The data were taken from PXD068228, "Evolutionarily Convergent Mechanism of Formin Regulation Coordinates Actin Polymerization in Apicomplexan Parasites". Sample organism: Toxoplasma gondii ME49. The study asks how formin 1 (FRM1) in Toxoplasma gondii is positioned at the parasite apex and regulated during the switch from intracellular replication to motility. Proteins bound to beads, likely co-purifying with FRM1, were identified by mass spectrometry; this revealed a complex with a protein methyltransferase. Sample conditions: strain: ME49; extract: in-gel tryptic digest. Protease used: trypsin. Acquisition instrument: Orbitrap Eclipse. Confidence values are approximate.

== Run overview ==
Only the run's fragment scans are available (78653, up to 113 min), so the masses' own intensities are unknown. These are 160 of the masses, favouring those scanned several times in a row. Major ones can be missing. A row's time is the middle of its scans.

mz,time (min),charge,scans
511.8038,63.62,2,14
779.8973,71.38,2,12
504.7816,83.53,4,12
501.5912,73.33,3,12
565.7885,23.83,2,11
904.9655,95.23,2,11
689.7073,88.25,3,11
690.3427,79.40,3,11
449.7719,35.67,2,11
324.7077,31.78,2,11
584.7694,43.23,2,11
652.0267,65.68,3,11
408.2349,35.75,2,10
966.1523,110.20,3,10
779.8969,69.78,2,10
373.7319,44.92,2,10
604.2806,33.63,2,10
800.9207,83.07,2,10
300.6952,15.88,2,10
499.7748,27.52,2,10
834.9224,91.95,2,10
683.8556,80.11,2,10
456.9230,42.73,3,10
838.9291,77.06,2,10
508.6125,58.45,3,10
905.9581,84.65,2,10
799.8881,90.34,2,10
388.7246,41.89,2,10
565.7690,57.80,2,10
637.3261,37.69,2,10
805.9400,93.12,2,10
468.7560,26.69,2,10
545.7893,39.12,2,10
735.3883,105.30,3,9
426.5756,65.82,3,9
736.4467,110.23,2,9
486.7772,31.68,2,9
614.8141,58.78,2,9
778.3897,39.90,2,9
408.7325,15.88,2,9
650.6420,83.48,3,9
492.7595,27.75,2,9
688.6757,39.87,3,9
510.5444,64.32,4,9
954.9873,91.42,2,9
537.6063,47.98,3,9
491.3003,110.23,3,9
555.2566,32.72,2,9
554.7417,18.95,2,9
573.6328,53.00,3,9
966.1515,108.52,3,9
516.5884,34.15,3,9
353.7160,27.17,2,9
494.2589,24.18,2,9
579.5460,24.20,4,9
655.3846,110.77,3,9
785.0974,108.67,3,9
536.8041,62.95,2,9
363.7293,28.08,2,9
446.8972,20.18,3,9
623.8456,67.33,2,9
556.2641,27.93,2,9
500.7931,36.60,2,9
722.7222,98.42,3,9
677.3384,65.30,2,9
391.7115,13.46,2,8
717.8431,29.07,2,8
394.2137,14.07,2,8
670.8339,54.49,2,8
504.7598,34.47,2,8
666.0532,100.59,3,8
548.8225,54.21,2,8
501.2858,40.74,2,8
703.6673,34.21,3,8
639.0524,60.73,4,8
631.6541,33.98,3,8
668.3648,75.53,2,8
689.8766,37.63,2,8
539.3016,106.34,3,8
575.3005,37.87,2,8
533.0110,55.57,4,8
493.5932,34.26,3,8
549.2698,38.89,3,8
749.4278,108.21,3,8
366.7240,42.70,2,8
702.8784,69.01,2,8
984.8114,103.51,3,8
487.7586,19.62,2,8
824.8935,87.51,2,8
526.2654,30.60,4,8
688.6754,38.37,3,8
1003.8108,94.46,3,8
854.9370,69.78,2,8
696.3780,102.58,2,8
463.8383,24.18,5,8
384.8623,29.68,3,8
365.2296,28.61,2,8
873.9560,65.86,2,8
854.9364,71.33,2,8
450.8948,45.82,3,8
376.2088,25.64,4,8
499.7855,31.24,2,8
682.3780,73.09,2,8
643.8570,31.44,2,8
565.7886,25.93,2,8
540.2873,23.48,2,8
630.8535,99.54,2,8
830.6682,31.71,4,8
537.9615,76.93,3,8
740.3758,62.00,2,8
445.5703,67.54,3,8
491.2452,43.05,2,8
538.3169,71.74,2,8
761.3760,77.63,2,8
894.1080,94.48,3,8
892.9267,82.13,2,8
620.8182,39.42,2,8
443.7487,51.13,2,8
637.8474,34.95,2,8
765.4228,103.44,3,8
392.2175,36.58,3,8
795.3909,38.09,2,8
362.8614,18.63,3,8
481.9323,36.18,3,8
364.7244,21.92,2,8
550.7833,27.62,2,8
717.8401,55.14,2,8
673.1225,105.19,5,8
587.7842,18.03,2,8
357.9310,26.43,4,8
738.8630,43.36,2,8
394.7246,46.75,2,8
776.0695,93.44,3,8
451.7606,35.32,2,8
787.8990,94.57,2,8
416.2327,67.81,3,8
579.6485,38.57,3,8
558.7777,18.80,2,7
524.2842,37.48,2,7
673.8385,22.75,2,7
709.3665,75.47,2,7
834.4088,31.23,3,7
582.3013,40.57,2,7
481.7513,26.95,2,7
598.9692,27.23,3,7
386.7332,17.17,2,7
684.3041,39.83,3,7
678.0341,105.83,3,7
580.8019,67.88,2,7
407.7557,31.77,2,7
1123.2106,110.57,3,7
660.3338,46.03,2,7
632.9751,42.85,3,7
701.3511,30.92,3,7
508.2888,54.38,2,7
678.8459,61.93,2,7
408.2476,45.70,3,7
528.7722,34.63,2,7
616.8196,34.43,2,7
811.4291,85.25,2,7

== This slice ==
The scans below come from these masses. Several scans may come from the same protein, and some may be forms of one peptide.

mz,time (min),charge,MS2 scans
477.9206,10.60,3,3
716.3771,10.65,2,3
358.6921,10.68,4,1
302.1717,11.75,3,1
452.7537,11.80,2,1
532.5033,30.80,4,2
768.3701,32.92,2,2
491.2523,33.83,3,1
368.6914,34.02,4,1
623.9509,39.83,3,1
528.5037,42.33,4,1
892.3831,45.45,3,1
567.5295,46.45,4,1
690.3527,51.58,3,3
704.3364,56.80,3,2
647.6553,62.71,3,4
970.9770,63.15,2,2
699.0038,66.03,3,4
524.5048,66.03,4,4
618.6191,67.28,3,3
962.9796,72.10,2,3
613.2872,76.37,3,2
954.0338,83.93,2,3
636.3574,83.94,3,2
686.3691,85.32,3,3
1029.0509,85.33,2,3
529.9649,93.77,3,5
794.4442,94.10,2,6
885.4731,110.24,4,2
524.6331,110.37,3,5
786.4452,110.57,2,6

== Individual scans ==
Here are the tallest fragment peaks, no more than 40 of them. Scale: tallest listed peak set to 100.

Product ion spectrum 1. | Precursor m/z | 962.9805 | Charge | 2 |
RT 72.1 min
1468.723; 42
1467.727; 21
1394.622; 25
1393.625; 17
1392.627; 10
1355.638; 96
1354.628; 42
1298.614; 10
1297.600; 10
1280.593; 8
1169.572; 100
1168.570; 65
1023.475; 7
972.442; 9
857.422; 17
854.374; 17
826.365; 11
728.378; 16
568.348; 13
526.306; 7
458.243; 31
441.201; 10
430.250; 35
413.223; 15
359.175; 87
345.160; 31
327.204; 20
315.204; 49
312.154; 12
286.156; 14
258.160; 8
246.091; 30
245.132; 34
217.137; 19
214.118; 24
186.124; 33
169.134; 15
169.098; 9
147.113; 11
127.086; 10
Leading candidate: IMNVIGEPVDEC[Carbamidomethyl]GPVPAK
Conf.: secure, 99%
Next best: none
Protein: ATP synthase subunit beta (ATPB, A0A125YYY5)
Explained peaks:
  359.18 b3
  1168.57 y11
  315.20 y3
  1354.63 y13
  430.25 a4
  245.13 b2
  186.12 internal-NV-CO
  458.24 b4
  345.16 internal-MNV
  246.09 internal-MN
  214.12 internal-NV
  1467.73 y14
  327.20 internal-NVI
  217.14 a2
  857.42 y8
  728.38 y7
  568.35 y6
  312.15 internal-PVD
  147.11 y1
  1298.61 y12 M+1
  1297.60 y12
  441.20 internal-EPVD
  169.10 internal-PA
  972.44 y9
  1280.59 y12-NH3

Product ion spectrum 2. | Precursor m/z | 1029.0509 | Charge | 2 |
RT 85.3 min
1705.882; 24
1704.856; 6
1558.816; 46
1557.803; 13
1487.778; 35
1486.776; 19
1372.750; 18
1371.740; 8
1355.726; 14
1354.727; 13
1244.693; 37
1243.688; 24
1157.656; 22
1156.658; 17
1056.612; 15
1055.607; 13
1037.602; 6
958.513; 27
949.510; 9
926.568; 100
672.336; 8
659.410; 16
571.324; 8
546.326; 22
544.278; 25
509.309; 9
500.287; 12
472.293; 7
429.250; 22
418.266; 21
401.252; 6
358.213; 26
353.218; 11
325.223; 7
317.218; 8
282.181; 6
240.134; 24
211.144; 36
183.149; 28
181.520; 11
Leading candidate: AAPLFADQSTEPGLLQTGIK
Conf.: secure, 99%
Next best: none
Protein: ATP synthase subunit beta (ATPB, A0A125YYY5)
Explained peaks:
  926.57 y9
  1244.69 y12 M+1
  211.14 internal-PL
  183.15 internal-PL-CO
  358.21 internal-PLF
  544.28 internal-PLFAD
  1243.69 y12
  240.13 b3
  1157.66 y11 M+1
  546.33 y5
  429.25 internal-APLF
  418.27 y4
  1486.78 y14
  1156.66 y11
  659.41 y6
  1056.61 y10 M+1
  1355.73 y13-NH3 M+1
  1354.73 y13-NH3
  1557.80 y15
  1055.61 y10
  500.29 b5
  353.22 b4
  509.31 internal-PGLLQ
  1371.74 y13
  672.34 internal-PLFADQ
  317.22 y3
  571.32 b6
  472.29 a5
  325.22 a4
  282.18 internal-APL
  1037.60 y10-H2O

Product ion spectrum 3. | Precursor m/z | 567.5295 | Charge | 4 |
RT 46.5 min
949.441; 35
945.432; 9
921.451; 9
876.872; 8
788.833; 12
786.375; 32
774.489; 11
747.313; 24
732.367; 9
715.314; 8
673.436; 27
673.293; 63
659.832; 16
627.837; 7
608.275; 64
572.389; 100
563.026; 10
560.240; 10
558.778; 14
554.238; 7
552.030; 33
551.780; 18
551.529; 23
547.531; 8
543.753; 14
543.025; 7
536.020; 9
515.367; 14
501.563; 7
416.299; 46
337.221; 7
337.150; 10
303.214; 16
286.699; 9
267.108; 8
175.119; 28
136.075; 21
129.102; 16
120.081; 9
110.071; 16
Leading candidate: TREGNDLYHEMM[Oxidation]TTGVIKR
Conf.: uncertain, 55%
Next best: TREGNDLYHEM[Oxidation]MTTGVIKR [uncertain, 40%]
Protein: ATP synthase subunit beta (ATPB, A0A125YYY5)
Explained peaks for the leading candidate:
  572.39 y5
  608.28 b10 2+
  673.29 b6
  416.30 y3
  949.44 b8
  552.03 precursor-CH4SO 4+ M+2
  786.38 b7
  175.12 y1
  673.44 y6
  747.31 b12 2+
  551.53 precursor-CH4SO 4+
  136.08 imm Y
  551.78 precursor-CH4SO 4+ M+1
  659.83 y11 2+
  303.21 y2
  110.07 imm H
  543.75 b9 2+
  515.37 y4
  788.83 b13-H2O 2+
  774.49 y7
  563.03 precursor-H2O 4+
  337.15 b6 2+
  286.70 y5 2+
  921.45 a8
  732.37 y12-H2O 2+
  267.11 internal-HE
  876.87 b15 2+
  337.22 y6 2+
  627.84 y11-CH4SO 2+

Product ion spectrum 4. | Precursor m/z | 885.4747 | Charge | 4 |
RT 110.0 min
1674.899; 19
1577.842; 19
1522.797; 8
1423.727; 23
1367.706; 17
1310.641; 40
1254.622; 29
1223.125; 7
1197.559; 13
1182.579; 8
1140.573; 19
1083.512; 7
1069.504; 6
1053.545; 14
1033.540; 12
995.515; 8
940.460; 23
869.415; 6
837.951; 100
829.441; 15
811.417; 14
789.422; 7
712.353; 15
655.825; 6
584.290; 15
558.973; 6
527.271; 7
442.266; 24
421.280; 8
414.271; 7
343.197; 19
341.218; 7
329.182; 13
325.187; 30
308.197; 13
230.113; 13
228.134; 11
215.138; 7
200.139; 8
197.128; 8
Leading candidate: ITQVIGAVVDVHFDEQLPPILNSLEVQGHTNR
Conf.: probable, 90%
Next best: none
Protein: ATP synthase subunit beta (ATPB, A0A125YYY5)
Explained peaks:
  837.95 y15 2+
  325.19 b3-H2O
  1254.62 y11
  442.27 b4
  940.46 y8
  1577.84 y14
  343.20 b3
  1140.57 y10
  1674.90 y15
  1367.71 y12
  712.35 y6
  829.44 y15-NH3 2+
  584.29 y5
  811.42 y7
  1053.55 y9
  308.20 internal-LPP
  230.11 internal-TQ
  329.18 internal-TQV
  228.13 internal-QV
  197.13 b2-H2O
  421.28 internal-LPPI
  995.52 y27 3+
  200.14 internal-QV-CO
  215.14 b2
  414.27 a4
  789.42 y14 2+
  341.22 internal-QVI
  527.27 y4
  558.97 y15 3+

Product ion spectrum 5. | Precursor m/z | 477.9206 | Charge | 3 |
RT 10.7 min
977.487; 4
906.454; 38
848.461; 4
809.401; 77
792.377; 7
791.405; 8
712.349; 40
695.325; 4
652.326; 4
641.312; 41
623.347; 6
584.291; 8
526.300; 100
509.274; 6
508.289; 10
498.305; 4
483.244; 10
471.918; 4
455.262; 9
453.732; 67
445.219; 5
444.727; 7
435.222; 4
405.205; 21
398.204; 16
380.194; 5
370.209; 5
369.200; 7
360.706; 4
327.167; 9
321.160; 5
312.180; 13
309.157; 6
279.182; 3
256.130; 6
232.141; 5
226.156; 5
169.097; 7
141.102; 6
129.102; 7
Leading candidate: KPASAAPPAGTNHGR
Conf.: secure, 99%
Next best: none
Protein: ATP synthase subunit beta (ATPB, A0A125YYY5)
Explained peaks:
  526.30 b6
  809.40 y8
  453.73 y9 2+
  641.31 y6
  712.35 y7
  906.45 y9
  405.21 y8 2+
  398.20 internal-PASAA
  312.18 b7 2+
  508.29 b6-H2O
  483.24 y4
  455.26 b5
  327.17 internal-PASA
  584.29 y5
  169.10 internal-PA
  444.73 y9-H2O 2+
  369.20 y3
  792.38 y8-NH3
  509.27 b6-NH3
  623.35 b7
  256.13 internal-PAS
  141.10 internal-PA-CO
  321.16 y6 2+
  445.22 y9-NH3 2+
  226.16 b2
  232.14 y2
  471.92 precursor-H2O 3+
  435.22 y14 3+
  360.71 b8 2+
  977.49 y10
  695.33 y7-NH3
  498.31 a6
  652.33 y14 2+
  848.46 b10
  279.18 b3-H2O

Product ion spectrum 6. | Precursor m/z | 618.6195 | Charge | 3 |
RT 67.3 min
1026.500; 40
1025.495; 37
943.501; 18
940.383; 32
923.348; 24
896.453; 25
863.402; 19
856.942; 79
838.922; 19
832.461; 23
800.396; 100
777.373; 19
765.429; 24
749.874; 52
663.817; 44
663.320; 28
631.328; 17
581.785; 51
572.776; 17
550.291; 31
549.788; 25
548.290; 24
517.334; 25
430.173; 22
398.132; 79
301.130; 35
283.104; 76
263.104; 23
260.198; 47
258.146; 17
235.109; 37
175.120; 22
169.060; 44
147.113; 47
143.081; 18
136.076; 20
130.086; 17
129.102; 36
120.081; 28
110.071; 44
Leading candidate: EGNDLYHEMM[Oxidation]TTGVIK
Conf.: probable, 95%
Next best: none
Protein: ATP synthase subunit beta (ATPB, A0A125YYY5)
Explained peaks:
  398.13 b4-H2O
  283.10 b3-H2O
  581.79 y10 2+
  260.20 y2
  147.11 y1
  169.06 b2-H2O
  663.82 y11 2+ M+1
  110.07 imm H
  1026.50 y9 M+1
  1025.50 y9
  129.10 y1-H2O
  301.13 internal-YH
  940.38 b8-H2O
  550.29 y10-CH4SO 2+ M+1
  663.32 y11 2+
  517.33 y5
  896.45 y8
  549.79 y10-CH4SO 2+
  765.43 y7
  832.46 y8-CH4SO
  430.17 internal-YHE
  136.08 imm Y
  777.37 y13 2+
  258.15 internal-TGV
  130.09 y1-NH3
  572.78 y10-H2O 2+

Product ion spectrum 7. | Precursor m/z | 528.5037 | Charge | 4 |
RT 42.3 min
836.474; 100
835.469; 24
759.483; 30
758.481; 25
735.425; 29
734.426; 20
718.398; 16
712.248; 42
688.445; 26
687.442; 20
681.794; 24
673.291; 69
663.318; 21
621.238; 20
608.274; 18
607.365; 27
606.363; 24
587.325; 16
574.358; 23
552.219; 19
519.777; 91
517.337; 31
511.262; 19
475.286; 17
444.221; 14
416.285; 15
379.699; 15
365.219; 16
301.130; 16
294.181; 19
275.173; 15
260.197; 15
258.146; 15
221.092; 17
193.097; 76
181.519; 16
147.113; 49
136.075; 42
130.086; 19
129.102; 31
Relative to scan 6, the neutral mass is about 257.15 Da heavier. Recurring here: that scan's y1, y2, y5 and y11 2+.
Leading candidate: TREGNDLYHEM[Oxidation]MTTGVIK
Conf.: probable, 85%
Next best: TREGNDLYHEMM[Oxidation]TTGVIK [outside chance, 10%]
Protein: ATP synthase subunit beta (ATPB, A0A125YYY5)
Explained peaks for the leading candidate:
  673.29 b6
  147.11 y1
  136.08 imm Y
  517.34 y5
  129.10 y1-H2O
  681.79 b11 2+
  663.32 y11 2+
  130.09 y1-NH3
  608.27 b10 2+
  260.20 y2
  258.15 internal-TGV
  416.29 y4
  444.22 b4

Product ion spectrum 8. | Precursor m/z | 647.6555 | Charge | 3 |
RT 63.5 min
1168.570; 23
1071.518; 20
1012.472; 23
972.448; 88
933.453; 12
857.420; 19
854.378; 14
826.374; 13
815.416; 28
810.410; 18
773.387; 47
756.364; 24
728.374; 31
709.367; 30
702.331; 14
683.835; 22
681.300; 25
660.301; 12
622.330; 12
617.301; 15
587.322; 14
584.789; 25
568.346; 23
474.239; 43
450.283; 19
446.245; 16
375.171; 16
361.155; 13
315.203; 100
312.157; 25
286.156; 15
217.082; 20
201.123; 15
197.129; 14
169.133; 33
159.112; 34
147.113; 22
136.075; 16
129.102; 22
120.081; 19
Against scan 1, the neutral mass is about 16.00 Da heavier. Recurring here: scan 1's y1, y3, y6, y7, y8, y9 and y11. Shifted by that mass: scan 1's b3 to 375.17, b4 to 474.24.
Leading candidate: IM[Oxidation]NVIGEPVDEC[Carbamidomethyl]GPVPAK
Conf.: secure, 99%
Next best: none
Protein: ATP synthase subunit beta (ATPB, A0A125YYY5)
Explained peaks:
  315.20 y3
  972.45 y9
  773.39 b7
  474.24 b4
  728.37 y7
  584.79 y11 2+
  312.16 internal-PVD
  756.36 b7-NH3
  1168.57 y11
  568.35 y6
  147.11 y1
  129.10 y1-H2O
  1071.52 y10
  857.42 y8
  446.25 a4
  375.17 b3
  201.12 y2-NH3
  197.13 b2-CH4SO
  587.32 b5
  361.16 internal-M[Oxidation]NV

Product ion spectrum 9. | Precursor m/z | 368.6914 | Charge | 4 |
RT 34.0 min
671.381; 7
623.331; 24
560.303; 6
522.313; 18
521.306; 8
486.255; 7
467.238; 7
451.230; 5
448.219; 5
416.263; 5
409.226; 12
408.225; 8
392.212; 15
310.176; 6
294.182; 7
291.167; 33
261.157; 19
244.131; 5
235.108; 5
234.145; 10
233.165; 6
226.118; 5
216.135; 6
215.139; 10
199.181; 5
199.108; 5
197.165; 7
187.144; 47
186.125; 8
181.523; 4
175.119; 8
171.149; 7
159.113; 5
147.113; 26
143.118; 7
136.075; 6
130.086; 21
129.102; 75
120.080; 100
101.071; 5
Leading candidate: KLEDGKFDFTGSK
Conf.: secure, 99%
Next best: none
Protein: ATP synthase subunit beta (ATPB, A0A125YYY5)
Explained peaks:
  120.08 imm F
  129.10 y1-H2O
  291.17 y3
  147.11 y1
  130.09 y1-NH3
  392.21 y4
  234.15 y2
  186.13 internal-GK
  486.26 b4
  467.24 b8 2+
  216.14 y2-H2O
  448.22 internal-DGKF

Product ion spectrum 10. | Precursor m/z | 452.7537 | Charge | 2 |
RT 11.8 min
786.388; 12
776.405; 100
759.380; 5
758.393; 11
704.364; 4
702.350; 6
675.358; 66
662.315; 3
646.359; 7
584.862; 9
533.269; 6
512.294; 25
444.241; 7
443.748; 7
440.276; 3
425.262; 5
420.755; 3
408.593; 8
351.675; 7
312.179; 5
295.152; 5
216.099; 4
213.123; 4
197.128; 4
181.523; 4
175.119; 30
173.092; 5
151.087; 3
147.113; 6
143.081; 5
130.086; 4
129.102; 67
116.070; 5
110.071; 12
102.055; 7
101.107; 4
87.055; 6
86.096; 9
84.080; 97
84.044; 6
Leading candidate: KTYSIHR
Conf.: secure, 99%
Next best: none
Protein: ATP synthase subunit beta (ATPB, A0A125YYY5)
Explained peaks:
  776.41 y6
  84.08 imm K-NH3
  675.36 y5
  175.12 y1
  512.29 y4
  110.07 imm H
  758.39 y6-H2O
  86.10 imm L/I
  443.75 precursor-H2O 2+
  444.24 precursor-NH3 2+
  759.38 y6-NH3
  295.15 y2-NH3
  425.26 y3
  312.18 y2
  101.11 a1
  213.12 b2-NH3

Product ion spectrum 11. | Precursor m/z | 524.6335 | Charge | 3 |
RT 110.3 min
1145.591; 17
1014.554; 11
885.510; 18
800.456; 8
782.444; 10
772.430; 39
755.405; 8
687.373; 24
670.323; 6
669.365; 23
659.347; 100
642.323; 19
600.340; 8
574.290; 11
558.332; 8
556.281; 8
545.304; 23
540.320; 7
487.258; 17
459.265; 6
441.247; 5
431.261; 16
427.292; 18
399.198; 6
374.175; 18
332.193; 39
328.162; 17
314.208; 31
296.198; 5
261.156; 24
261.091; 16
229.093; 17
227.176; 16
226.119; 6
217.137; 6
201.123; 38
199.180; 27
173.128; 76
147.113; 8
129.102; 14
Leading candidate: TVLIMELINNVANK
Conf.: secure, 99%
Next best: none
Protein: ATP synthase subunit beta (ATPB, A0A125YYY5)
Explained peaks:
  659.35 y6
  173.13 a2
  772.43 y7
  332.19 y3
  201.12 b2
  314.21 b3
  199.18 internal-LI-CO
  261.16 y2
  687.37 b6
  669.37 b6-H2O
  545.30 y5
  642.32 y6-NH3
  427.29 b4
  885.51 y8
  374.18 internal-IME
  229.09 internal-NN
  1145.59 y10
  328.16 internal-NNV
  487.26 internal-LIME
  261.09 internal-ME
  431.26 y4
  227.18 internal-LI
  129.10 y1-H2O
  1014.55 y9
  782.44 b7-H2O
  755.41 y7-NH3
  800.46 b7
  147.11 y1
  558.33 b5
  540.32 b5-H2O
  399.20 internal-NNVA
  441.25 internal-INNV
  296.20 b3-H2O

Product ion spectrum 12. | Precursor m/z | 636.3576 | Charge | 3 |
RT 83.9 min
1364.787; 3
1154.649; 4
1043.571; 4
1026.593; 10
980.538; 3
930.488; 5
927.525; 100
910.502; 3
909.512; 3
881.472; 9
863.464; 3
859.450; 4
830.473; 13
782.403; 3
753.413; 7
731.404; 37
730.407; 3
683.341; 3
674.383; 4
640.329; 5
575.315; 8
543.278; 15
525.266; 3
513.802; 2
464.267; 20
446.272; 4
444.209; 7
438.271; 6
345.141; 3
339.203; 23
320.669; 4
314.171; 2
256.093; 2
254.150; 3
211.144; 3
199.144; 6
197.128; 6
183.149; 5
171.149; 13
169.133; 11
Leading candidate: VVDTGAPIQVPVGVETLGR
Conf.: secure, 99%
Next best: none
Protein: ATP synthase subunit beta (ATPB, A0A125YYY5)
Explained peaks:
  927.53 y9
  731.40 y7
  339.20 internal-PIQ
  464.27 y9 2+
  543.28 b6
  830.47 y8
  171.15 a2
  169.13 internal-VP-CO
  1026.59 y10
  881.47 b9
  575.32 y5
  753.41 b8
  199.14 b2
  438.27 internal-PIQV
  197.13 internal-VP
  640.33 b7
  183.15 internal-PI-CO
  674.38 y6
  446.27 y4
  1154.65 y11
  345.14 internal-DTGA
  525.27 b6-H2O
  211.14 internal-PI
  980.54 b10
  254.15 internal-PVG
  1364.79 y13
  910.50 y9-NH3
  909.51 y9-H2O
  863.46 b9-H2O
  314.17 b3
  513.80 y10 2+

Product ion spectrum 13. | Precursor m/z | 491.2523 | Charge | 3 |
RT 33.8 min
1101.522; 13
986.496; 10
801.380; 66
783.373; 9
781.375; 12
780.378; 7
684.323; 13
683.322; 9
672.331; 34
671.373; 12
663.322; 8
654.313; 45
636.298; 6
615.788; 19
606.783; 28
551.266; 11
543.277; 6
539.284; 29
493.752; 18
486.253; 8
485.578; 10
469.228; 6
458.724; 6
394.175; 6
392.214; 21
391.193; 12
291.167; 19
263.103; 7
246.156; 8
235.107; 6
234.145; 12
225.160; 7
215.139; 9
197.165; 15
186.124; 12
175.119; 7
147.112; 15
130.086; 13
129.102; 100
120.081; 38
Same neutral mass as scan 9, at another charge and at about the same time. Recurring here: that scan's b4, y1, y2, y3 and y4.
Leading candidate: KLEDGKFDFTGSK
Conf.: secure, 99%
Next best: none
Protein: ATP synthase subunit beta (ATPB, A0A125YYY5)
Explained peaks:
  129.10 y1-H2O
  801.38 y7
  654.31 y6
  120.08 imm F
  672.33 y12 2+
  539.28 y5
  606.78 y11-H2O 2+
  392.21 y4
  291.17 y3
  615.79 y11 2+
  493.75 y9 2+
  147.11 y1
  1101.52 y10
  130.09 y1-NH3
  671.37 b6
  186.12 internal-GK
  234.15 y2
  551.27 y10 2+
  485.58 precursor-NH3 3+
  986.50 y9
  783.37 y7-H2O
  663.32 b12 2+
  486.25 b4
  225.16 b2-NH3
  263.10 internal-FD
  235.11 internal-FD-CO
  543.28 b5
  636.30 y6-H2O
  458.72 b8-NH3 2+
  469.23 b4-NH3

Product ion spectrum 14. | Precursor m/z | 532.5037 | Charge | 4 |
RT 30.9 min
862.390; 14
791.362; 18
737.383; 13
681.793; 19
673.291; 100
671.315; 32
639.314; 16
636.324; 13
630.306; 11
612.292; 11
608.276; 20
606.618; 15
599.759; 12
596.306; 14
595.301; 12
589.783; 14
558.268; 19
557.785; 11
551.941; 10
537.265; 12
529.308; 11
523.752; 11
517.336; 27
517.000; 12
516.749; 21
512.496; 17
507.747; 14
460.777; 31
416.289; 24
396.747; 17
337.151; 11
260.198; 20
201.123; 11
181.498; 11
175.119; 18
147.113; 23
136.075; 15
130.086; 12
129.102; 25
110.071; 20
Compared with scan 7, this peptide measures about 16.00 Da heavier. The peaks in common include that scan's b6, b10 2+, b11 2+, y1, y2, y4 and y5. Shifted by that mass, divided by the ion's charge: scan 7's y11 2+ to 671.32.
Leading candidate: TREGNDLYHEM[Oxidation]M[Oxidation]TTGVIK
Conf.: secure, 99%
Next best: none
Protein: ATP synthase subunit beta (ATPB, A0A125YYY5)
Explained peaks:
  673.29 b6
  671.32 y11 2+
  517.34 y5
  129.10 y1-H2O
  416.29 y4
  147.11 y1
  260.20 y2
  110.07 imm H
  608.28 b10 2+
  681.79 b11 2+
  558.27 b5
  639.31 y11-CH4SO 2+
  136.08 imm Y
  862.39 y15-NH3 2+
  589.78 y10 2+
  599.76 b10-NH3 2+
  130.09 y1-NH3
  557.79 y10-CH4SO 2+
  337.15 b6 2+

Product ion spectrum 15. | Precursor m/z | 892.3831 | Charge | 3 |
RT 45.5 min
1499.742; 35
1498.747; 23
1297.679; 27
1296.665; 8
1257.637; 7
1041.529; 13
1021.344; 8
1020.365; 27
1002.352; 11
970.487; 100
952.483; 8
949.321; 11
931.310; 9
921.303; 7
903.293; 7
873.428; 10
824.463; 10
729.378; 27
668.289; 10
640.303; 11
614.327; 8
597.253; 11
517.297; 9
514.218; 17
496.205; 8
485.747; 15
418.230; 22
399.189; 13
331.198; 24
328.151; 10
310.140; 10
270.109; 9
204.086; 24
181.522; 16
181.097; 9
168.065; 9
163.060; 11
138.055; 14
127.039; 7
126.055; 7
Leading candidate: VGC[Carbamidomethyl]DEDSDAAPTEADTAPGSPDVSPSK
Conf.: probable, 90%
Next best: none
Protein: Elongation of fatty acids protein (TGME49_253880, S8FDK9)
Explained peaks:
  970.49 y10
  1020.37 b10
  729.38 y7
  331.20 y3
  418.23 y4
  514.22 internal-PTEAD
  485.75 y10 2+
  399.19 internal-APTE
  1041.53 y11
  949.32 b9
  1002.35 b10-H2O
  328.15 internal-PTE
  873.43 y9
  310.14 internal-PTE-H2O
  931.31 b9-H2O
  517.30 y5
  952.48 y10-H2O

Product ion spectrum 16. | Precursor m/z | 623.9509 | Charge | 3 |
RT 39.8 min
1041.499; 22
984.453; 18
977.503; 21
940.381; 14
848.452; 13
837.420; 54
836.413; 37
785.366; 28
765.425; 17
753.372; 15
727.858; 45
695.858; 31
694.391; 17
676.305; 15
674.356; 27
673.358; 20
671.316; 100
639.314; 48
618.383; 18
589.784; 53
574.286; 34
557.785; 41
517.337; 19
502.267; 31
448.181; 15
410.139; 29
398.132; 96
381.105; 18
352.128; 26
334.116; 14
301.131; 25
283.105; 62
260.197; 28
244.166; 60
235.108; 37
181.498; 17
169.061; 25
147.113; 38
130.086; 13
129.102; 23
Relative to scan 6, the neutral mass is about 15.99 Da heavier. Shared peaks include scan 6's y1, y2, y5 and y7. Moved by the same mass, divided by the ion's charge: scan 6's y9 to 1041.50, y10 2+ to 589.78, y11 2+ to 671.32, y13 2+ to 785.37.
Leading candidate: EGNDLYHEM[Oxidation]M[Oxidation]TTGVIK
Conf.: secure, 99%
Next best: none
Protein: ATP synthase subunit beta (ATPB, A0A125YYY5)
Explained peaks:
  671.32 y11 2+
  398.13 b4-H2O
  283.11 b3-H2O
  589.78 y10 2+
  639.31 y11-CH4SO 2+
  727.86 y12 2+
  557.79 y10-CH4SO 2+
  147.11 y1
  695.86 y12-CH4SO 2+
  260.20 y2
  785.37 y13 2+
  301.13 internal-YH
  169.06 b2-H2O
  129.10 y1-H2O
  1041.50 y9
  977.50 y9-CH4SO
  517.34 y5
  618.38 y6
  765.43 y7
  753.37 y13-CH4SO 2+
  940.38 b8-H2O
  130.09 y1-NH3
  848.45 y8-CH4SO

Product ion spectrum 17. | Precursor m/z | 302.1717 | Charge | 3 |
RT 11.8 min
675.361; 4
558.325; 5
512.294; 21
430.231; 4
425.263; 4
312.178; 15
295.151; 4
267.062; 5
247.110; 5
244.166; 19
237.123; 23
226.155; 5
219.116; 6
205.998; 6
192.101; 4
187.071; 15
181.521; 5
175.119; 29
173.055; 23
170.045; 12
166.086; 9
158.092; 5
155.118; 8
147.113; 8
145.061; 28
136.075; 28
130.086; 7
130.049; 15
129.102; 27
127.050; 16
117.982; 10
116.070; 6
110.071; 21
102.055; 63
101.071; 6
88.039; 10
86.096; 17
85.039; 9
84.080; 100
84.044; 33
The same neutral mass as scan 10, in a different charge state and at about the same time. The peaks in common include that scan's y1, y2, y3, y4 and y5.
Leading candidate: KTYSIHR
Conf.: secure, 99%
Next best: none
Protein: ATP synthase subunit beta (ATPB, A0A125YYY5)
Explained peaks:
  84.08 imm K-NH3
  175.12 y1
  136.08 imm Y
  512.29 y4
  110.07 imm H
  86.10 imm L/I
  312.18 y2
  158.09 y1-NH3
  425.26 y3
  675.36 y5
  295.15 y2-NH3

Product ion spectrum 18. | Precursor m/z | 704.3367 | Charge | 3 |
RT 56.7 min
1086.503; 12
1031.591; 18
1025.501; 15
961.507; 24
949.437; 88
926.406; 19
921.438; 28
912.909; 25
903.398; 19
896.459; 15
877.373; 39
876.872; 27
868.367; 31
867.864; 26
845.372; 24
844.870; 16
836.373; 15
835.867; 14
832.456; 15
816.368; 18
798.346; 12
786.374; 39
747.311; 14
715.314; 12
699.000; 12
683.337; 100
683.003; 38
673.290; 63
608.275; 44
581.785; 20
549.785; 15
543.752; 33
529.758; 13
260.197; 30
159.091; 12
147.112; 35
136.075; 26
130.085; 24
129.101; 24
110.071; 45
Same neutral mass as scan 7, at another charge, but 14 min later. A modification may sit on another residue here, which would move the fragments between the two sites. Recurring here: that scan's b6, b10 2+, y1 and y2.
Leading candidate: TREGNDLYHEMM[Oxidation]TTGVIK
Conf.: favoured, 75%
Next best: TREGNDLYHEM[Oxidation]MTTGVIK [outside chance, 25%]
Protein: ATP synthase subunit beta (ATPB, A0A125YYY5)
Explained peaks for the leading candidate:
  949.44 b8
  673.29 b6
  110.07 imm H
  608.28 b10 2+
  786.37 b7
  877.37 b15 2+ M+1
  683.00 precursor-CH4SO 3+
  147.11 y1
  543.75 b9 2+
  868.37 b15-H2O 2+ M+1
  260.20 y2
  921.44 a8
  876.87 b15 2+
  867.86 b15-H2O 2+
  136.08 imm Y
  129.10 y1-H2O
  130.09 y1-NH3
  961.51 y9-CH4SO
  581.79 y10 2+
  926.41 b16 2+
  832.46 y8-CH4SO
  896.46 y8
  549.79 y10-CH4SO 2+
  1025.50 y9
  747.31 b12 2+
  1086.50 b9

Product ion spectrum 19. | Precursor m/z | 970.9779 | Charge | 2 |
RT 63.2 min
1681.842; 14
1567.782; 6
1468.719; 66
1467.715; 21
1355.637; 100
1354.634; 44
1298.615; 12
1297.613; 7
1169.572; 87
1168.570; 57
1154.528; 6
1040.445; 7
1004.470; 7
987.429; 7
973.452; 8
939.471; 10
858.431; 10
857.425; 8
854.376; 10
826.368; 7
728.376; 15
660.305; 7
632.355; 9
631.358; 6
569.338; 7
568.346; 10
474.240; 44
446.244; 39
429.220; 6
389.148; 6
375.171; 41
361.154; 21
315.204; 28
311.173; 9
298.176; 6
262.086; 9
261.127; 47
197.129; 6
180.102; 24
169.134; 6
The same neutral mass as scan 8, at another charge and at about the same time. Shared peaks include scan 8's b3, b4, y3, y6, y7, y8 and y11.
Leading candidate: IM[Oxidation]NVIGEPVDEC[Carbamidomethyl]GPVPAK
Conf.: secure, 99%
Next best: none
Protein: ATP synthase subunit beta (ATPB, A0A125YYY5)
Explained peaks:
  1168.57 y11
  261.13 b2
  1354.63 y13
  474.24 b4
  375.17 b3
  446.24 a4
  315.20 y3
  361.15 internal-M[Oxidation]NV
  1467.72 y14
  728.38 y7
  568.35 y6
  311.17 b3-CH4SO
  857.43 y8
  1297.61 y12
  298.18 y3-NH3
  197.13 b2-CH4SO

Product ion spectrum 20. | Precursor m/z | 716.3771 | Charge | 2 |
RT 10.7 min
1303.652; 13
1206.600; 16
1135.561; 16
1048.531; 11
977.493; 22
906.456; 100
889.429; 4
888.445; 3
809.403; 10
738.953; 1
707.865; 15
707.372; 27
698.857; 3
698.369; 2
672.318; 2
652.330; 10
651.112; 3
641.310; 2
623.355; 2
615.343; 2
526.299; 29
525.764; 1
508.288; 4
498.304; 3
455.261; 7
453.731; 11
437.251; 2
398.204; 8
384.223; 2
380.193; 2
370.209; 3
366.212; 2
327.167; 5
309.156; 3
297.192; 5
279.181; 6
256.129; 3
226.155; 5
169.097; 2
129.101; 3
The same neutral mass as scan 5, at another charge and at about the same time. The peaks in common include scan 5's b6, b7, y6, y8, y9, y9 2+, y10 and y14 2+.
Leading candidate: KPASAAPPAGTNHGR
Conf.: secure, 99%
Next best: none
Protein: ATP synthase subunit beta (ATPB, A0A125YYY5)
Explained peaks:
  906.46 y9
  526.30 b6
  707.37 precursor-H2O 2+
  977.49 y10
  1135.56 y12
  1206.60 y13
  707.87 precursor-NH3 2+
  1303.65 y14
  453.73 y9 2+
  1048.53 y11
  652.33 y14 2+
  809.40 y8
  398.20 internal-PASAA
  455.26 b5
  279.18 b3-H2O
  327.17 internal-PASA
  297.19 b3
  226.16 b2
  889.43 y9-NH3
  508.29 b6-H2O
  256.13 internal-PAS
  498.30 a6
  888.45 y9-H2O
  384.22 b4
  437.25 b5-H2O
  169.10 internal-PA
  623.36 b7
  641.31 y6
  366.21 b4-H2O

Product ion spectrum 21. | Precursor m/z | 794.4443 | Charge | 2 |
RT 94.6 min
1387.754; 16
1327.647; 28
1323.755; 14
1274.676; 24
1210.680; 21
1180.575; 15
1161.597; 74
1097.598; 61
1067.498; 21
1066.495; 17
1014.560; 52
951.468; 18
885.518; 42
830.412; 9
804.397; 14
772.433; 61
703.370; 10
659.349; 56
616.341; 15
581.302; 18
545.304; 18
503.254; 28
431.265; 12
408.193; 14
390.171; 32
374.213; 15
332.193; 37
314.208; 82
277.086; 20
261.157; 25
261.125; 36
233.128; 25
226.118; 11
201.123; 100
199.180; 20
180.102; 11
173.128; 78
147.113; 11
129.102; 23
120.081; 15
Compared with scan 11, the neutral mass is about 16.00 Da heavier. Shared peaks include that scan's y2, y3, y4, y5, y6, y7, y8 and y9. Shifted by that mass: that scan's b6 to 703.37, y10 to 1161.60.
Leading candidate: TVLIM[Oxidation]ELINNVANK
Conf.: secure, 99%
Next best: none
Protein: ATP synthase subunit beta (ATPB, A0A125YYY5)
Explained peaks:
  201.12 b2
  314.21 b3
  173.13 a2
  1161.60 y10
  1097.60 y10-CH4SO
  772.43 y7
  659.35 y6
  1014.56 y9
  885.52 y8
  332.19 y3
  261.13 internal-IM[Oxidation]
  390.17 internal-IM[Oxidation]E
  503.25 internal-LIM[Oxidation]E
  261.16 y2
  1274.68 y11
  129.10 y1-H2O
  1210.68 y11-CH4SO
  277.09 internal-M[Oxidation]E
  545.30 y5
  581.30 y10 2+
  1387.75 y12
  374.21 internal-LIM[Oxidation]
  431.27 y4
  147.11 y1
  703.37 b6

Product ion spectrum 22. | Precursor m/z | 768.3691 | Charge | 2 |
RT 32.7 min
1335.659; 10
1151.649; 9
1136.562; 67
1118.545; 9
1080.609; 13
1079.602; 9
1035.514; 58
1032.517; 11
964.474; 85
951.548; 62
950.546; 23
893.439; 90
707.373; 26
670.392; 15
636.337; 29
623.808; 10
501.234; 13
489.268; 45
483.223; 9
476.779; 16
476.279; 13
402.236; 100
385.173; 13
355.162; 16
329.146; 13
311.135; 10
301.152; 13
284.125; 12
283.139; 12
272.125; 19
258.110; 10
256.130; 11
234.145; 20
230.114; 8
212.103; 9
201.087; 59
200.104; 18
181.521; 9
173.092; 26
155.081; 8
Leading candidate: AEAQTAAGEAFSPASK
Conf.: secure, 99%
Next best: none
Protein: Elongation of fatty acids protein (TGME49_253880, S8FDK9)
Explained peaks:
  402.24 y4
  893.44 y9
  964.47 y10
  1136.56 y12
  201.09 b2
  1035.51 y11
  489.27 y5
  636.34 y6
  707.37 y7
  173.09 a2
  234.15 y2
  272.13 b3
  200.10 internal-AQ
  329.15 internal-EAQ
  301.15 internal-AQT
  501.23 b5
  283.14 internal-AQT-H2O
  256.13 internal-SPA
  623.81 y13-H2O 2+
  1335.66 y14
  311.14 internal-EAQ-H2O
  258.11 internal-AGE
  212.10 internal-QT-H2O
  483.22 b5-H2O
  1118.55 y12-H2O
  230.11 internal-QT

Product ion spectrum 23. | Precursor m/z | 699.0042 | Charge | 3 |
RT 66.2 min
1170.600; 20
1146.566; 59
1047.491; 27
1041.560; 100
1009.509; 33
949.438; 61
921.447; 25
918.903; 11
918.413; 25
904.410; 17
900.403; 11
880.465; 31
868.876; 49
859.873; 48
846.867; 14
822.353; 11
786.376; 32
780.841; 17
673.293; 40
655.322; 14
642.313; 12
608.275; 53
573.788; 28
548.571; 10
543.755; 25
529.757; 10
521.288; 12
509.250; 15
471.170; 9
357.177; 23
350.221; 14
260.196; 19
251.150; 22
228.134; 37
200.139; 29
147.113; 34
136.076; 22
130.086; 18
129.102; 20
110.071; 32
Relative to scan 7, the neutral mass is about 15.99 Da lighter. Shared peaks include that scan's b6, b10 2+, y1 and y2. Moved by the same mass, divided by the ion's charge: scan 7's y11 2+ to 655.32.
Leading candidate: TREGNDLYHEMMTTGVIK
Conf.: probable, 90%
Next best: none
Protein: ATP synthase subunit beta (ATPB, A0A125YYY5)
Explained peaks:
  949.44 b8
  1146.57 y10
  608.28 b10 2+
  868.88 b15 2+
  859.87 b15-H2O 2+
  673.29 b6
  147.11 y1
  1009.51 y9
  786.38 b7
  110.07 imm H
  880.47 y8
  573.79 y10 2+
  921.45 a8
  543.76 b9 2+
  918.41 b16 2+
  136.08 imm Y
  129.10 y1-H2O
  260.20 y2
  130.09 y1-NH3
  780.84 b13-H2O 2+
  655.32 y11 2+

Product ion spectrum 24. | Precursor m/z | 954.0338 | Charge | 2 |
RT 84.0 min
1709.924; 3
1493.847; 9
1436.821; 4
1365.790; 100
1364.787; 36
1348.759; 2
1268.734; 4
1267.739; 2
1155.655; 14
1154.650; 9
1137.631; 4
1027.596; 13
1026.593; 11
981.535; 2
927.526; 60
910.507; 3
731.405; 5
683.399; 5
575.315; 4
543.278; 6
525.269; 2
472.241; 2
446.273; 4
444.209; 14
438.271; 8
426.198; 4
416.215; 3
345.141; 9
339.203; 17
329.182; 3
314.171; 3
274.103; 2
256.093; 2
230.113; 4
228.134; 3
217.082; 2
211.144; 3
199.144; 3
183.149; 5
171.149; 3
The same neutral mass as scan 12, in a different charge state and at about the same time. Shared peaks include scan 12's b6, y4, y5, y7, y9, y10, y11 and y13.
Leading candidate: VVDTGAPIQVPVGVETLGR
Conf.: secure, 99%
Next best: none
Protein: ATP synthase subunit beta (ATPB, A0A125YYY5)
Explained peaks:
  927.53 y9
  1364.79 y13
  339.20 internal-PIQ
  1027.60 y10 M+1
  1026.59 y10
  345.14 internal-DTGA
  1154.65 y11
  438.27 internal-PIQV
  543.28 b6
  731.41 y7
  230.11 internal-TGA
  1137.63 y11-NH3
  575.32 y5
  446.27 y4
  314.17 b3
  171.15 a2
  910.51 y9-NH3
  199.14 b2
  274.10 internal-DTG
  256.09 internal-DTG-H2O
  525.27 b6-H2O
  472.24 b5
  1267.74 y12

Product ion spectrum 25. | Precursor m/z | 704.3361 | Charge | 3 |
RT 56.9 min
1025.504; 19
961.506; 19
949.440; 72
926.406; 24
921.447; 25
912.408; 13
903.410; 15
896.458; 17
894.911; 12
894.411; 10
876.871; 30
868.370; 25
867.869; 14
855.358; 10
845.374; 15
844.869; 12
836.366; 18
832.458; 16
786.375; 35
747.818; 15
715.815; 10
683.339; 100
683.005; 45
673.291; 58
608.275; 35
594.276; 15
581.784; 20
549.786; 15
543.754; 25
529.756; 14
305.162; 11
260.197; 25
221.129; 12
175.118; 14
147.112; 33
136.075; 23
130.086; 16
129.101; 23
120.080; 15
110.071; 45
Same neutral mass as scan 7, in a different charge state, but 15 min later. A modification may sit on another residue here, which would move the fragments between the two sites. Shared peaks include scan 7's b6, b10 2+, y1 and y2.
Leading candidate: TREGNDLYHEMM[Oxidation]TTGVIK
Conf.: favoured, 65%
Next best: TREGNDLYHEM[Oxidation]MTTGVIK [outside chance, 25%]
Protein: ATP synthase subunit beta (ATPB, A0A125YYY5)
Explained peaks for the leading candidate:
  683.34 precursor-CH4SO 3+ M+1
  949.44 b8
  673.29 b6
  683.01 precursor-CH4SO 3+
  110.07 imm H
  608.28 b10 2+
  786.38 b7
  147.11 y1
  876.87 b15 2+
  260.20 y2
  543.75 b9 2+
  868.37 b15-H2O 2+ M+1
  921.45 a8
  926.41 b16 2+
  129.10 y1-H2O
  136.08 imm Y
  581.78 y10 2+
  1025.50 y9
  961.51 y9-CH4SO
  896.46 y8
  130.09 y1-NH3
  832.46 y8-CH4SO
  549.79 y10-CH4SO 2+
  867.87 b15-H2O 2+

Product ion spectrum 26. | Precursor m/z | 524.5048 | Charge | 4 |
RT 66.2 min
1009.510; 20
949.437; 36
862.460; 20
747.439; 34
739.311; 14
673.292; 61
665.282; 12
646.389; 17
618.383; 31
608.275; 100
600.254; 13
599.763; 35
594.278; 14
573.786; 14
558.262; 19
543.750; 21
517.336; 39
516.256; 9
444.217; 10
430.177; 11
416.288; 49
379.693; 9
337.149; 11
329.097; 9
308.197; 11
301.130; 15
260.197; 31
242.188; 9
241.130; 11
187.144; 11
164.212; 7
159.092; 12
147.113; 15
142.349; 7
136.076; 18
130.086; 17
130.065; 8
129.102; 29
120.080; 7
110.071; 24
The same neutral mass as scan 23, at another charge and at about the same time. The peaks in common include that scan's b6, b8, b9 2+, b10 2+, y1, y2, y9 and y10 2+.
Leading candidate: TREGNDLYHEMMTTGVIK
Conf.: secure, 99%
Next best: none
Protein: ATP synthase subunit beta (ATPB, A0A125YYY5)
Explained peaks:
  608.28 b10 2+
  673.29 b6
  416.29 y4
  517.34 y5
  949.44 b8
  599.76 b10-NH3 2+
  618.38 y6
  260.20 y2
  129.10 y1-H2O
  110.07 imm H
  543.75 b9 2+
  862.46 y8-H2O
  1009.51 y9
  558.26 b5
  136.08 imm Y
  130.09 y1-NH3
  301.13 internal-YH
  147.11 y1
  739.31 b12 2+
  573.79 y10 2+
  665.28 b11-NH3 2+
  337.15 b6 2+
  241.13 b2-NH3
  444.22 b4
  242.19 y2-H2O

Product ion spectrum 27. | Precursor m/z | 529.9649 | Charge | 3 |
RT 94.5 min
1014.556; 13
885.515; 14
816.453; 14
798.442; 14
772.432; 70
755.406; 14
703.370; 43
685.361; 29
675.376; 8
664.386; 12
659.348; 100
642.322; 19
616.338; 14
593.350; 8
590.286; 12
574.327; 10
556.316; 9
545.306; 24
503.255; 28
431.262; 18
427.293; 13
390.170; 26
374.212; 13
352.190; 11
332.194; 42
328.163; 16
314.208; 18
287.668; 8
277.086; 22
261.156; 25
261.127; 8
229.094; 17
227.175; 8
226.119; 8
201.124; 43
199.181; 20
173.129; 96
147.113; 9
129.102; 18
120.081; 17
The same neutral mass as scan 21, in a different charge state and at about the same time. The peaks in common include that scan's y2, y3, y4, y5, y6, y7, y8 and y9.
Leading candidate: TVLIM[Oxidation]ELINNVANK
Conf.: secure, 99%
Next best: none
Protein: ATP synthase subunit beta (ATPB, A0A125YYY5)
Explained peaks:
  659.35 y6
  173.13 a2
  772.43 y7
  201.12 b2
  703.37 b6
  332.19 y3
  685.36 b6-H2O
  503.26 internal-LIM[Oxidation]E
  390.17 internal-IM[Oxidation]E
  261.16 y2
  545.31 y5
  277.09 internal-M[Oxidation]E
  199.18 internal-LI-CO
  642.32 y6-NH3
  314.21 b3
  129.10 y1-H2O
  431.26 y4
  229.09 internal-NN
  328.16 internal-NNV
  816.45 b7
  885.52 y8
  755.41 y7-NH3
  798.44 b7-H2O
  374.21 internal-LIM[Oxidation]
  427.29 b4
  1014.56 y9
  574.33 b5
  147.11 y1
  556.32 b5-H2O
  261.13 internal-IM[Oxidation]
  675.38 a6
  227.18 internal-LI

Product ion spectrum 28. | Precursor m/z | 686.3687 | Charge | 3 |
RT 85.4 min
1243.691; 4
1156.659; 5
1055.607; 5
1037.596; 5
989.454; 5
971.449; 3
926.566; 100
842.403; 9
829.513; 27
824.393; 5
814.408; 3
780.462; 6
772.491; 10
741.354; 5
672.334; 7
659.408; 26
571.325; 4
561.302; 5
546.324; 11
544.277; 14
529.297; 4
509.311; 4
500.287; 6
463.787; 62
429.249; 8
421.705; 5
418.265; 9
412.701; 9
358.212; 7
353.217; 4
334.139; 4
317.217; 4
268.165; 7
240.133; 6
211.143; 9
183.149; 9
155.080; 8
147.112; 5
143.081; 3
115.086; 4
The same neutral mass as scan 2, at another charge and at about the same time. Shared peaks include that scan's y3, y4, y5, y6, y9, y10, y11 and y12.
Leading candidate: AAPLFADQSTEPGLLQTGIK
Conf.: secure, 99%
Next best: none
Protein: ATP synthase subunit beta (ATPB, A0A125YYY5)
Explained peaks:
  926.57 y9
  463.79 y9 2+
  829.51 y8
  659.41 y6
  544.28 internal-PLFAD
  546.32 y5
  772.49 y7
  418.27 y4
  183.15 internal-PL-CO
  211.14 internal-PL
  429.25 internal-APLF
  155.08 internal-PG
  268.17 internal-PGL
  672.33 internal-PLFADQ
  358.21 internal-PLF
  500.29 b5
  240.13 b3
  1055.61 y10
  147.11 y1
  1156.66 y11
  1037.60 y10-H2O
  115.09 a2
  353.22 b4
  571.33 b6
  1243.69 y12
  317.22 y3
  334.14 internal-FAD
  529.30 y5-NH3
  509.31 internal-PGLLQ
  143.08 b2
  814.41 b8

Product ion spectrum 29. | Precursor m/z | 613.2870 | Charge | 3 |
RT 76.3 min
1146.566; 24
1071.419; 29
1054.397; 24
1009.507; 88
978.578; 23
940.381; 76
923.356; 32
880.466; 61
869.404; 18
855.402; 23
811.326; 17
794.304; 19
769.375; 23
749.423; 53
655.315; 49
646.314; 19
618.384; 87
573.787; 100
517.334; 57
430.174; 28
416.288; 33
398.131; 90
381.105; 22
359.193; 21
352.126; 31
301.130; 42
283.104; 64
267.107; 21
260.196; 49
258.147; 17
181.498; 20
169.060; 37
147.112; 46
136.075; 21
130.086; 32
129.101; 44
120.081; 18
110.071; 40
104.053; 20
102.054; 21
Compared with scan 6, this peptide measures about 16.00 Da lighter. Recurring here: that scan's y1, y2 and y5. Moved by the same mass, divided by the ion's charge: scan 6's y7 to 749.42, y8 to 880.47, y9 to 1009.51, y10 2+ to 573.79, y11 2+ to 655.32.
Leading candidate: EGNDLYHEMMTTGVIK
Conf.: secure, 99%
Next best: none
Protein: ATP synthase subunit beta (ATPB, A0A125YYY5)
Explained peaks:
  573.79 y10 2+
  398.13 b4-H2O
  1009.51 y9
  618.38 y6
  940.38 b8-H2O
  283.10 b3-H2O
  880.47 y8
  517.33 y5
  749.42 y7
  655.32 y11 2+
  260.20 y2
  147.11 y1
  129.10 y1-H2O
  301.13 internal-YH
  110.07 imm H
  169.06 b2-H2O
  416.29 y4
  130.09 y1-NH3
  1071.42 b9-H2O
  430.17 internal-YHE
  1146.57 y10
  769.38 y13 2+
  267.11 internal-HE
  136.08 imm Y
  102.05 a1
  359.19 internal-TTGV
  104.05 imm M
  646.31 y11-H2O 2+
  258.15 internal-TGV

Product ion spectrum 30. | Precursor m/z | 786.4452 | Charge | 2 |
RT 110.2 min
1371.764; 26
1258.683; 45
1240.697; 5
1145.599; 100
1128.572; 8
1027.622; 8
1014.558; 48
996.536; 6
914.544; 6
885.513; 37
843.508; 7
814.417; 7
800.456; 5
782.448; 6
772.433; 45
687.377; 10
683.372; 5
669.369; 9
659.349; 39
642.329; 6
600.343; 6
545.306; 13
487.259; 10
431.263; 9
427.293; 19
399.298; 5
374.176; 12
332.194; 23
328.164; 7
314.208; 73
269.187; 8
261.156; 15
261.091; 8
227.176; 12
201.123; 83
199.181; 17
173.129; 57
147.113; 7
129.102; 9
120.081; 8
The same neutral mass as scan 11, in a different charge state and at about the same time. Recurring here: scan 11's y3, y4, y5, y6, y7, y8, y9 and y10.
Leading candidate: TVLIMELINNVANK
Conf.: secure, 99%
Next best: none
Protein: ATP synthase subunit beta (ATPB, A0A125YYY5)
Explained peaks:
  1145.60 y10
  201.12 b2
  314.21 b3
  173.13 a2
  1014.56 y9
  1258.68 y11
  772.43 y7
  659.35 y6
  885.51 y8
  1371.76 y12
  332.19 y3
  427.29 b4
  199.18 internal-LI-CO
  261.16 y2
  545.31 y5
  374.18 internal-IME
  227.18 internal-LI
  487.26 internal-LIME
  687.38 b6
  129.10 y1-H2O
  669.37 b6-H2O
  431.26 y4
  1128.57 y10-NH3
  261.09 internal-ME
  328.16 internal-NNV
  147.11 y1
  782.45 b7-H2O
  642.33 y6-NH3
  399.30 a4
  800.46 b7
  1240.70 b11

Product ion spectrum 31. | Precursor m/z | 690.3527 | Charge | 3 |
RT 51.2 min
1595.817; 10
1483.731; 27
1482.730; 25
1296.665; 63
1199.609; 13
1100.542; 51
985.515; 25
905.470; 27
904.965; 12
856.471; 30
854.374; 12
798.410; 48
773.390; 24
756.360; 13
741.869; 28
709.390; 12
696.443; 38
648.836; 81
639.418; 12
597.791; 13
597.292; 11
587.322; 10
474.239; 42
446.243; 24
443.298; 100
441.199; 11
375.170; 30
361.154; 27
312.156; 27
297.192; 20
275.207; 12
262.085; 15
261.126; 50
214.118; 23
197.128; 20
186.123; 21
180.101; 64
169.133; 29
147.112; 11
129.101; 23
Against scan 8, this peptide measures about 128.09 Da heavier. The peaks in common include that scan's b3, b4, b5, b7 and y1. Shifted by that mass: that scan's y3 to 443.30 (y4 here), y6 to 696.44 (y7 here), y7 to 856.47 (y8 here), y8 to 985.52 (y9 here), y9 to 1100.54 (y10 here).
Leading candidate: IM[Oxidation]NVIGEPVDEC[Carbamidomethyl]GPVPAKK
Conf.: secure, 99%
Next best: none
Protein: ATP synthase subunit beta (ATPB, A0A125YYY5)
Explained peaks:
  443.30 y4
  648.84 y12 2+
  1296.67 y12
  1100.54 y10
  261.13 b2
  798.41 y15 2+
  474.24 b4
  696.44 y7
  856.47 y8
  375.17 b3
  741.87 y14 2+
  312.16 internal-PVD
  1483.73 y14 M+1
  361.15 internal-M[Oxidation]NV
  905.47 y17 2+ M+1
  1482.73 y14
  985.52 y9
  773.39 b7
  446.24 a4
  214.12 internal-NV
  129.10 y1-H2O
  186.12 internal-NV-CO
  297.19 internal-PAK
  197.13 b2-CH4SO
  262.09 internal-M[Oxidation]N
  1199.61 y11
  756.36 b7-NH3
  904.97 y17 2+
  639.42 y6
  709.39 b7-CH4SO
  275.21 y2
  147.11 y1
  441.20 internal-EPVD
  1595.82 y15
  587.32 b5

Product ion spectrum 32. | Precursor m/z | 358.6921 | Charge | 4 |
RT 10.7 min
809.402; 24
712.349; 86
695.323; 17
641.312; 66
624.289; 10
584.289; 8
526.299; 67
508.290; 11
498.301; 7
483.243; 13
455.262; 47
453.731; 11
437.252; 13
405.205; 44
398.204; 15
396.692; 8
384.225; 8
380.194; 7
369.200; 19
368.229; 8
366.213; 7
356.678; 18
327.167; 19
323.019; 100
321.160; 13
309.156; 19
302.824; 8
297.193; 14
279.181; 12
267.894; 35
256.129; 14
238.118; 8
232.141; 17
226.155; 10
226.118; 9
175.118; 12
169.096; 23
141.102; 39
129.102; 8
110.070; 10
Same neutral mass as scan 20, at another charge and at about the same time. The peaks in common include that scan's b2, b3, b4, b5, b6, y6, y8 and y9 2+.
Leading candidate: KPASAAPPAGTNHGR
Conf.: secure, 99%
Next best: none
Protein: ATP synthase subunit beta (ATPB, A0A125YYY5)
Explained peaks:
  712.35 y7
  526.30 b6
  641.31 y6
  455.26 b5
  405.21 y8 2+
  141.10 internal-PA-CO
  809.40 y8
  169.10 internal-PA
  327.17 internal-PASA
  369.20 y3
  356.68 y7 2+
  232.14 y2
  695.32 y7-NH3
  398.20 internal-PASAA
  297.19 b3
  256.13 internal-PAS
  321.16 y6 2+
  483.24 y4
  437.25 b5-H2O
  279.18 b3-H2O
  175.12 y1
  453.73 y9 2+
  508.29 b6-H2O
  226.16 b2
  110.07 imm H
  624.29 y6-NH3
  226.12 internal-PAG
  384.23 b4
  302.82 y9 3+
  584.29 y5
  396.69 y8-NH3 2+
  238.12 y7 3+
  498.30 a6
  366.21 b4-H2O

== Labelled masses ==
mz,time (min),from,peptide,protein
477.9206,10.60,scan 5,KPASAAPPAGTNHGR,ATPB
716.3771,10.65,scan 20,KPASAAPPAGTNHGR,ATPB
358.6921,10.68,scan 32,KPASAAPPAGTNHGR,ATPB
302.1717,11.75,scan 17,KTYSIHR,ATPB
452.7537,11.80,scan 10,KTYSIHR,ATPB
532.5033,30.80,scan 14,TREGNDLYHEM[Oxidation]M[Oxidation]TTGVIK,ATPB
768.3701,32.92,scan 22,AEAQTAAGEAFSPASK,Elongation of fatty acids protein (S8FDK9)
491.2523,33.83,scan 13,KLEDGKFDFTGSK,ATPB
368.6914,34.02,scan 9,KLEDGKFDFTGSK,ATPB
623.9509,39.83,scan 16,EGNDLYHEM[Oxidation]M[Oxidation]TTGVIK,ATPB
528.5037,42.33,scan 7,TREGNDLYHEM[Oxidation]MTTGVIK (site uncertain),ATPB
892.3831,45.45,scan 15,VGC[Carbamidomethyl]DEDSDAAPTEADTAPGSPDVSPSK,Elongation of fatty acids protein (S8FDK9)
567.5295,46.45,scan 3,TREGNDLYHEMM[Oxidation]TTGVIKR (site uncertain),ATPB
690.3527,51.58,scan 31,IM[Oxidation]NVIGEPVDEC[Carbamidomethyl]GPVPAKK,ATPB
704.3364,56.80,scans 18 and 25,TREGNDLYHEMM[Oxidation]TTGVIK (site uncertain),ATPB
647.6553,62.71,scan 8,IM[Oxidation]NVIGEPVDEC[Carbamidomethyl]GPVPAK,ATPB
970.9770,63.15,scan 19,IM[Oxidation]NVIGEPVDEC[Carbamidomethyl]GPVPAK,ATPB
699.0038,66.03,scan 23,TREGNDLYHEMMTTGVIK,ATPB
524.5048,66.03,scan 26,TREGNDLYHEMMTTGVIK,ATPB
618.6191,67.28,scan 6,EGNDLYHEMM[Oxidation]TTGVIK,ATPB
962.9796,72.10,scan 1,IMNVIGEPVDEC[Carbamidomethyl]GPVPAK,ATPB
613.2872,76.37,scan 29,EGNDLYHEMMTTGVIK,ATPB
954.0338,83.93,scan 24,VVDTGAPIQVPVGVETLGR,ATPB
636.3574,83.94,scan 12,VVDTGAPIQVPVGVETLGR,ATPB
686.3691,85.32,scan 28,AAPLFADQSTEPGLLQTGIK,ATPB
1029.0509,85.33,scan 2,AAPLFADQSTEPGLLQTGIK,ATPB
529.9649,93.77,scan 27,TVLIM[Oxidation]ELINNVANK,ATPB
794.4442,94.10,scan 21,TVLIM[Oxidation]ELINNVANK,ATPB
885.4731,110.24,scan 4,ITQVIGAVVDVHFDEQLPPILNSLEVQGHTNR,ATPB
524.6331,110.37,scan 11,TVLIMELINNVANK,ATPB
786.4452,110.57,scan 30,TVLIMELINNVANK,ATPB

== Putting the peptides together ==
- Scans 1, 2, 3, 4, 5, 6, 7, 8, 9, 10, 11, 12, 13, 14, 16, 17, 18, 19, 20, 21, 23, 24, 25, 26, 27, 28, 29, 30, 31 and 32: 12 peptides of ATP synthase subunit beta (ATPB, A0A125YYY5). These scans cover residues 69-115, 146-209, 234-247, 261-279 and 281-293 of its 560 residues.
- Scans 15 and 22: 2 peptides of Elongation of fatty acids protein (TGME49_253880, S8FDK9). These scans cover residues 310-325 and 333-359 of its 727 residues.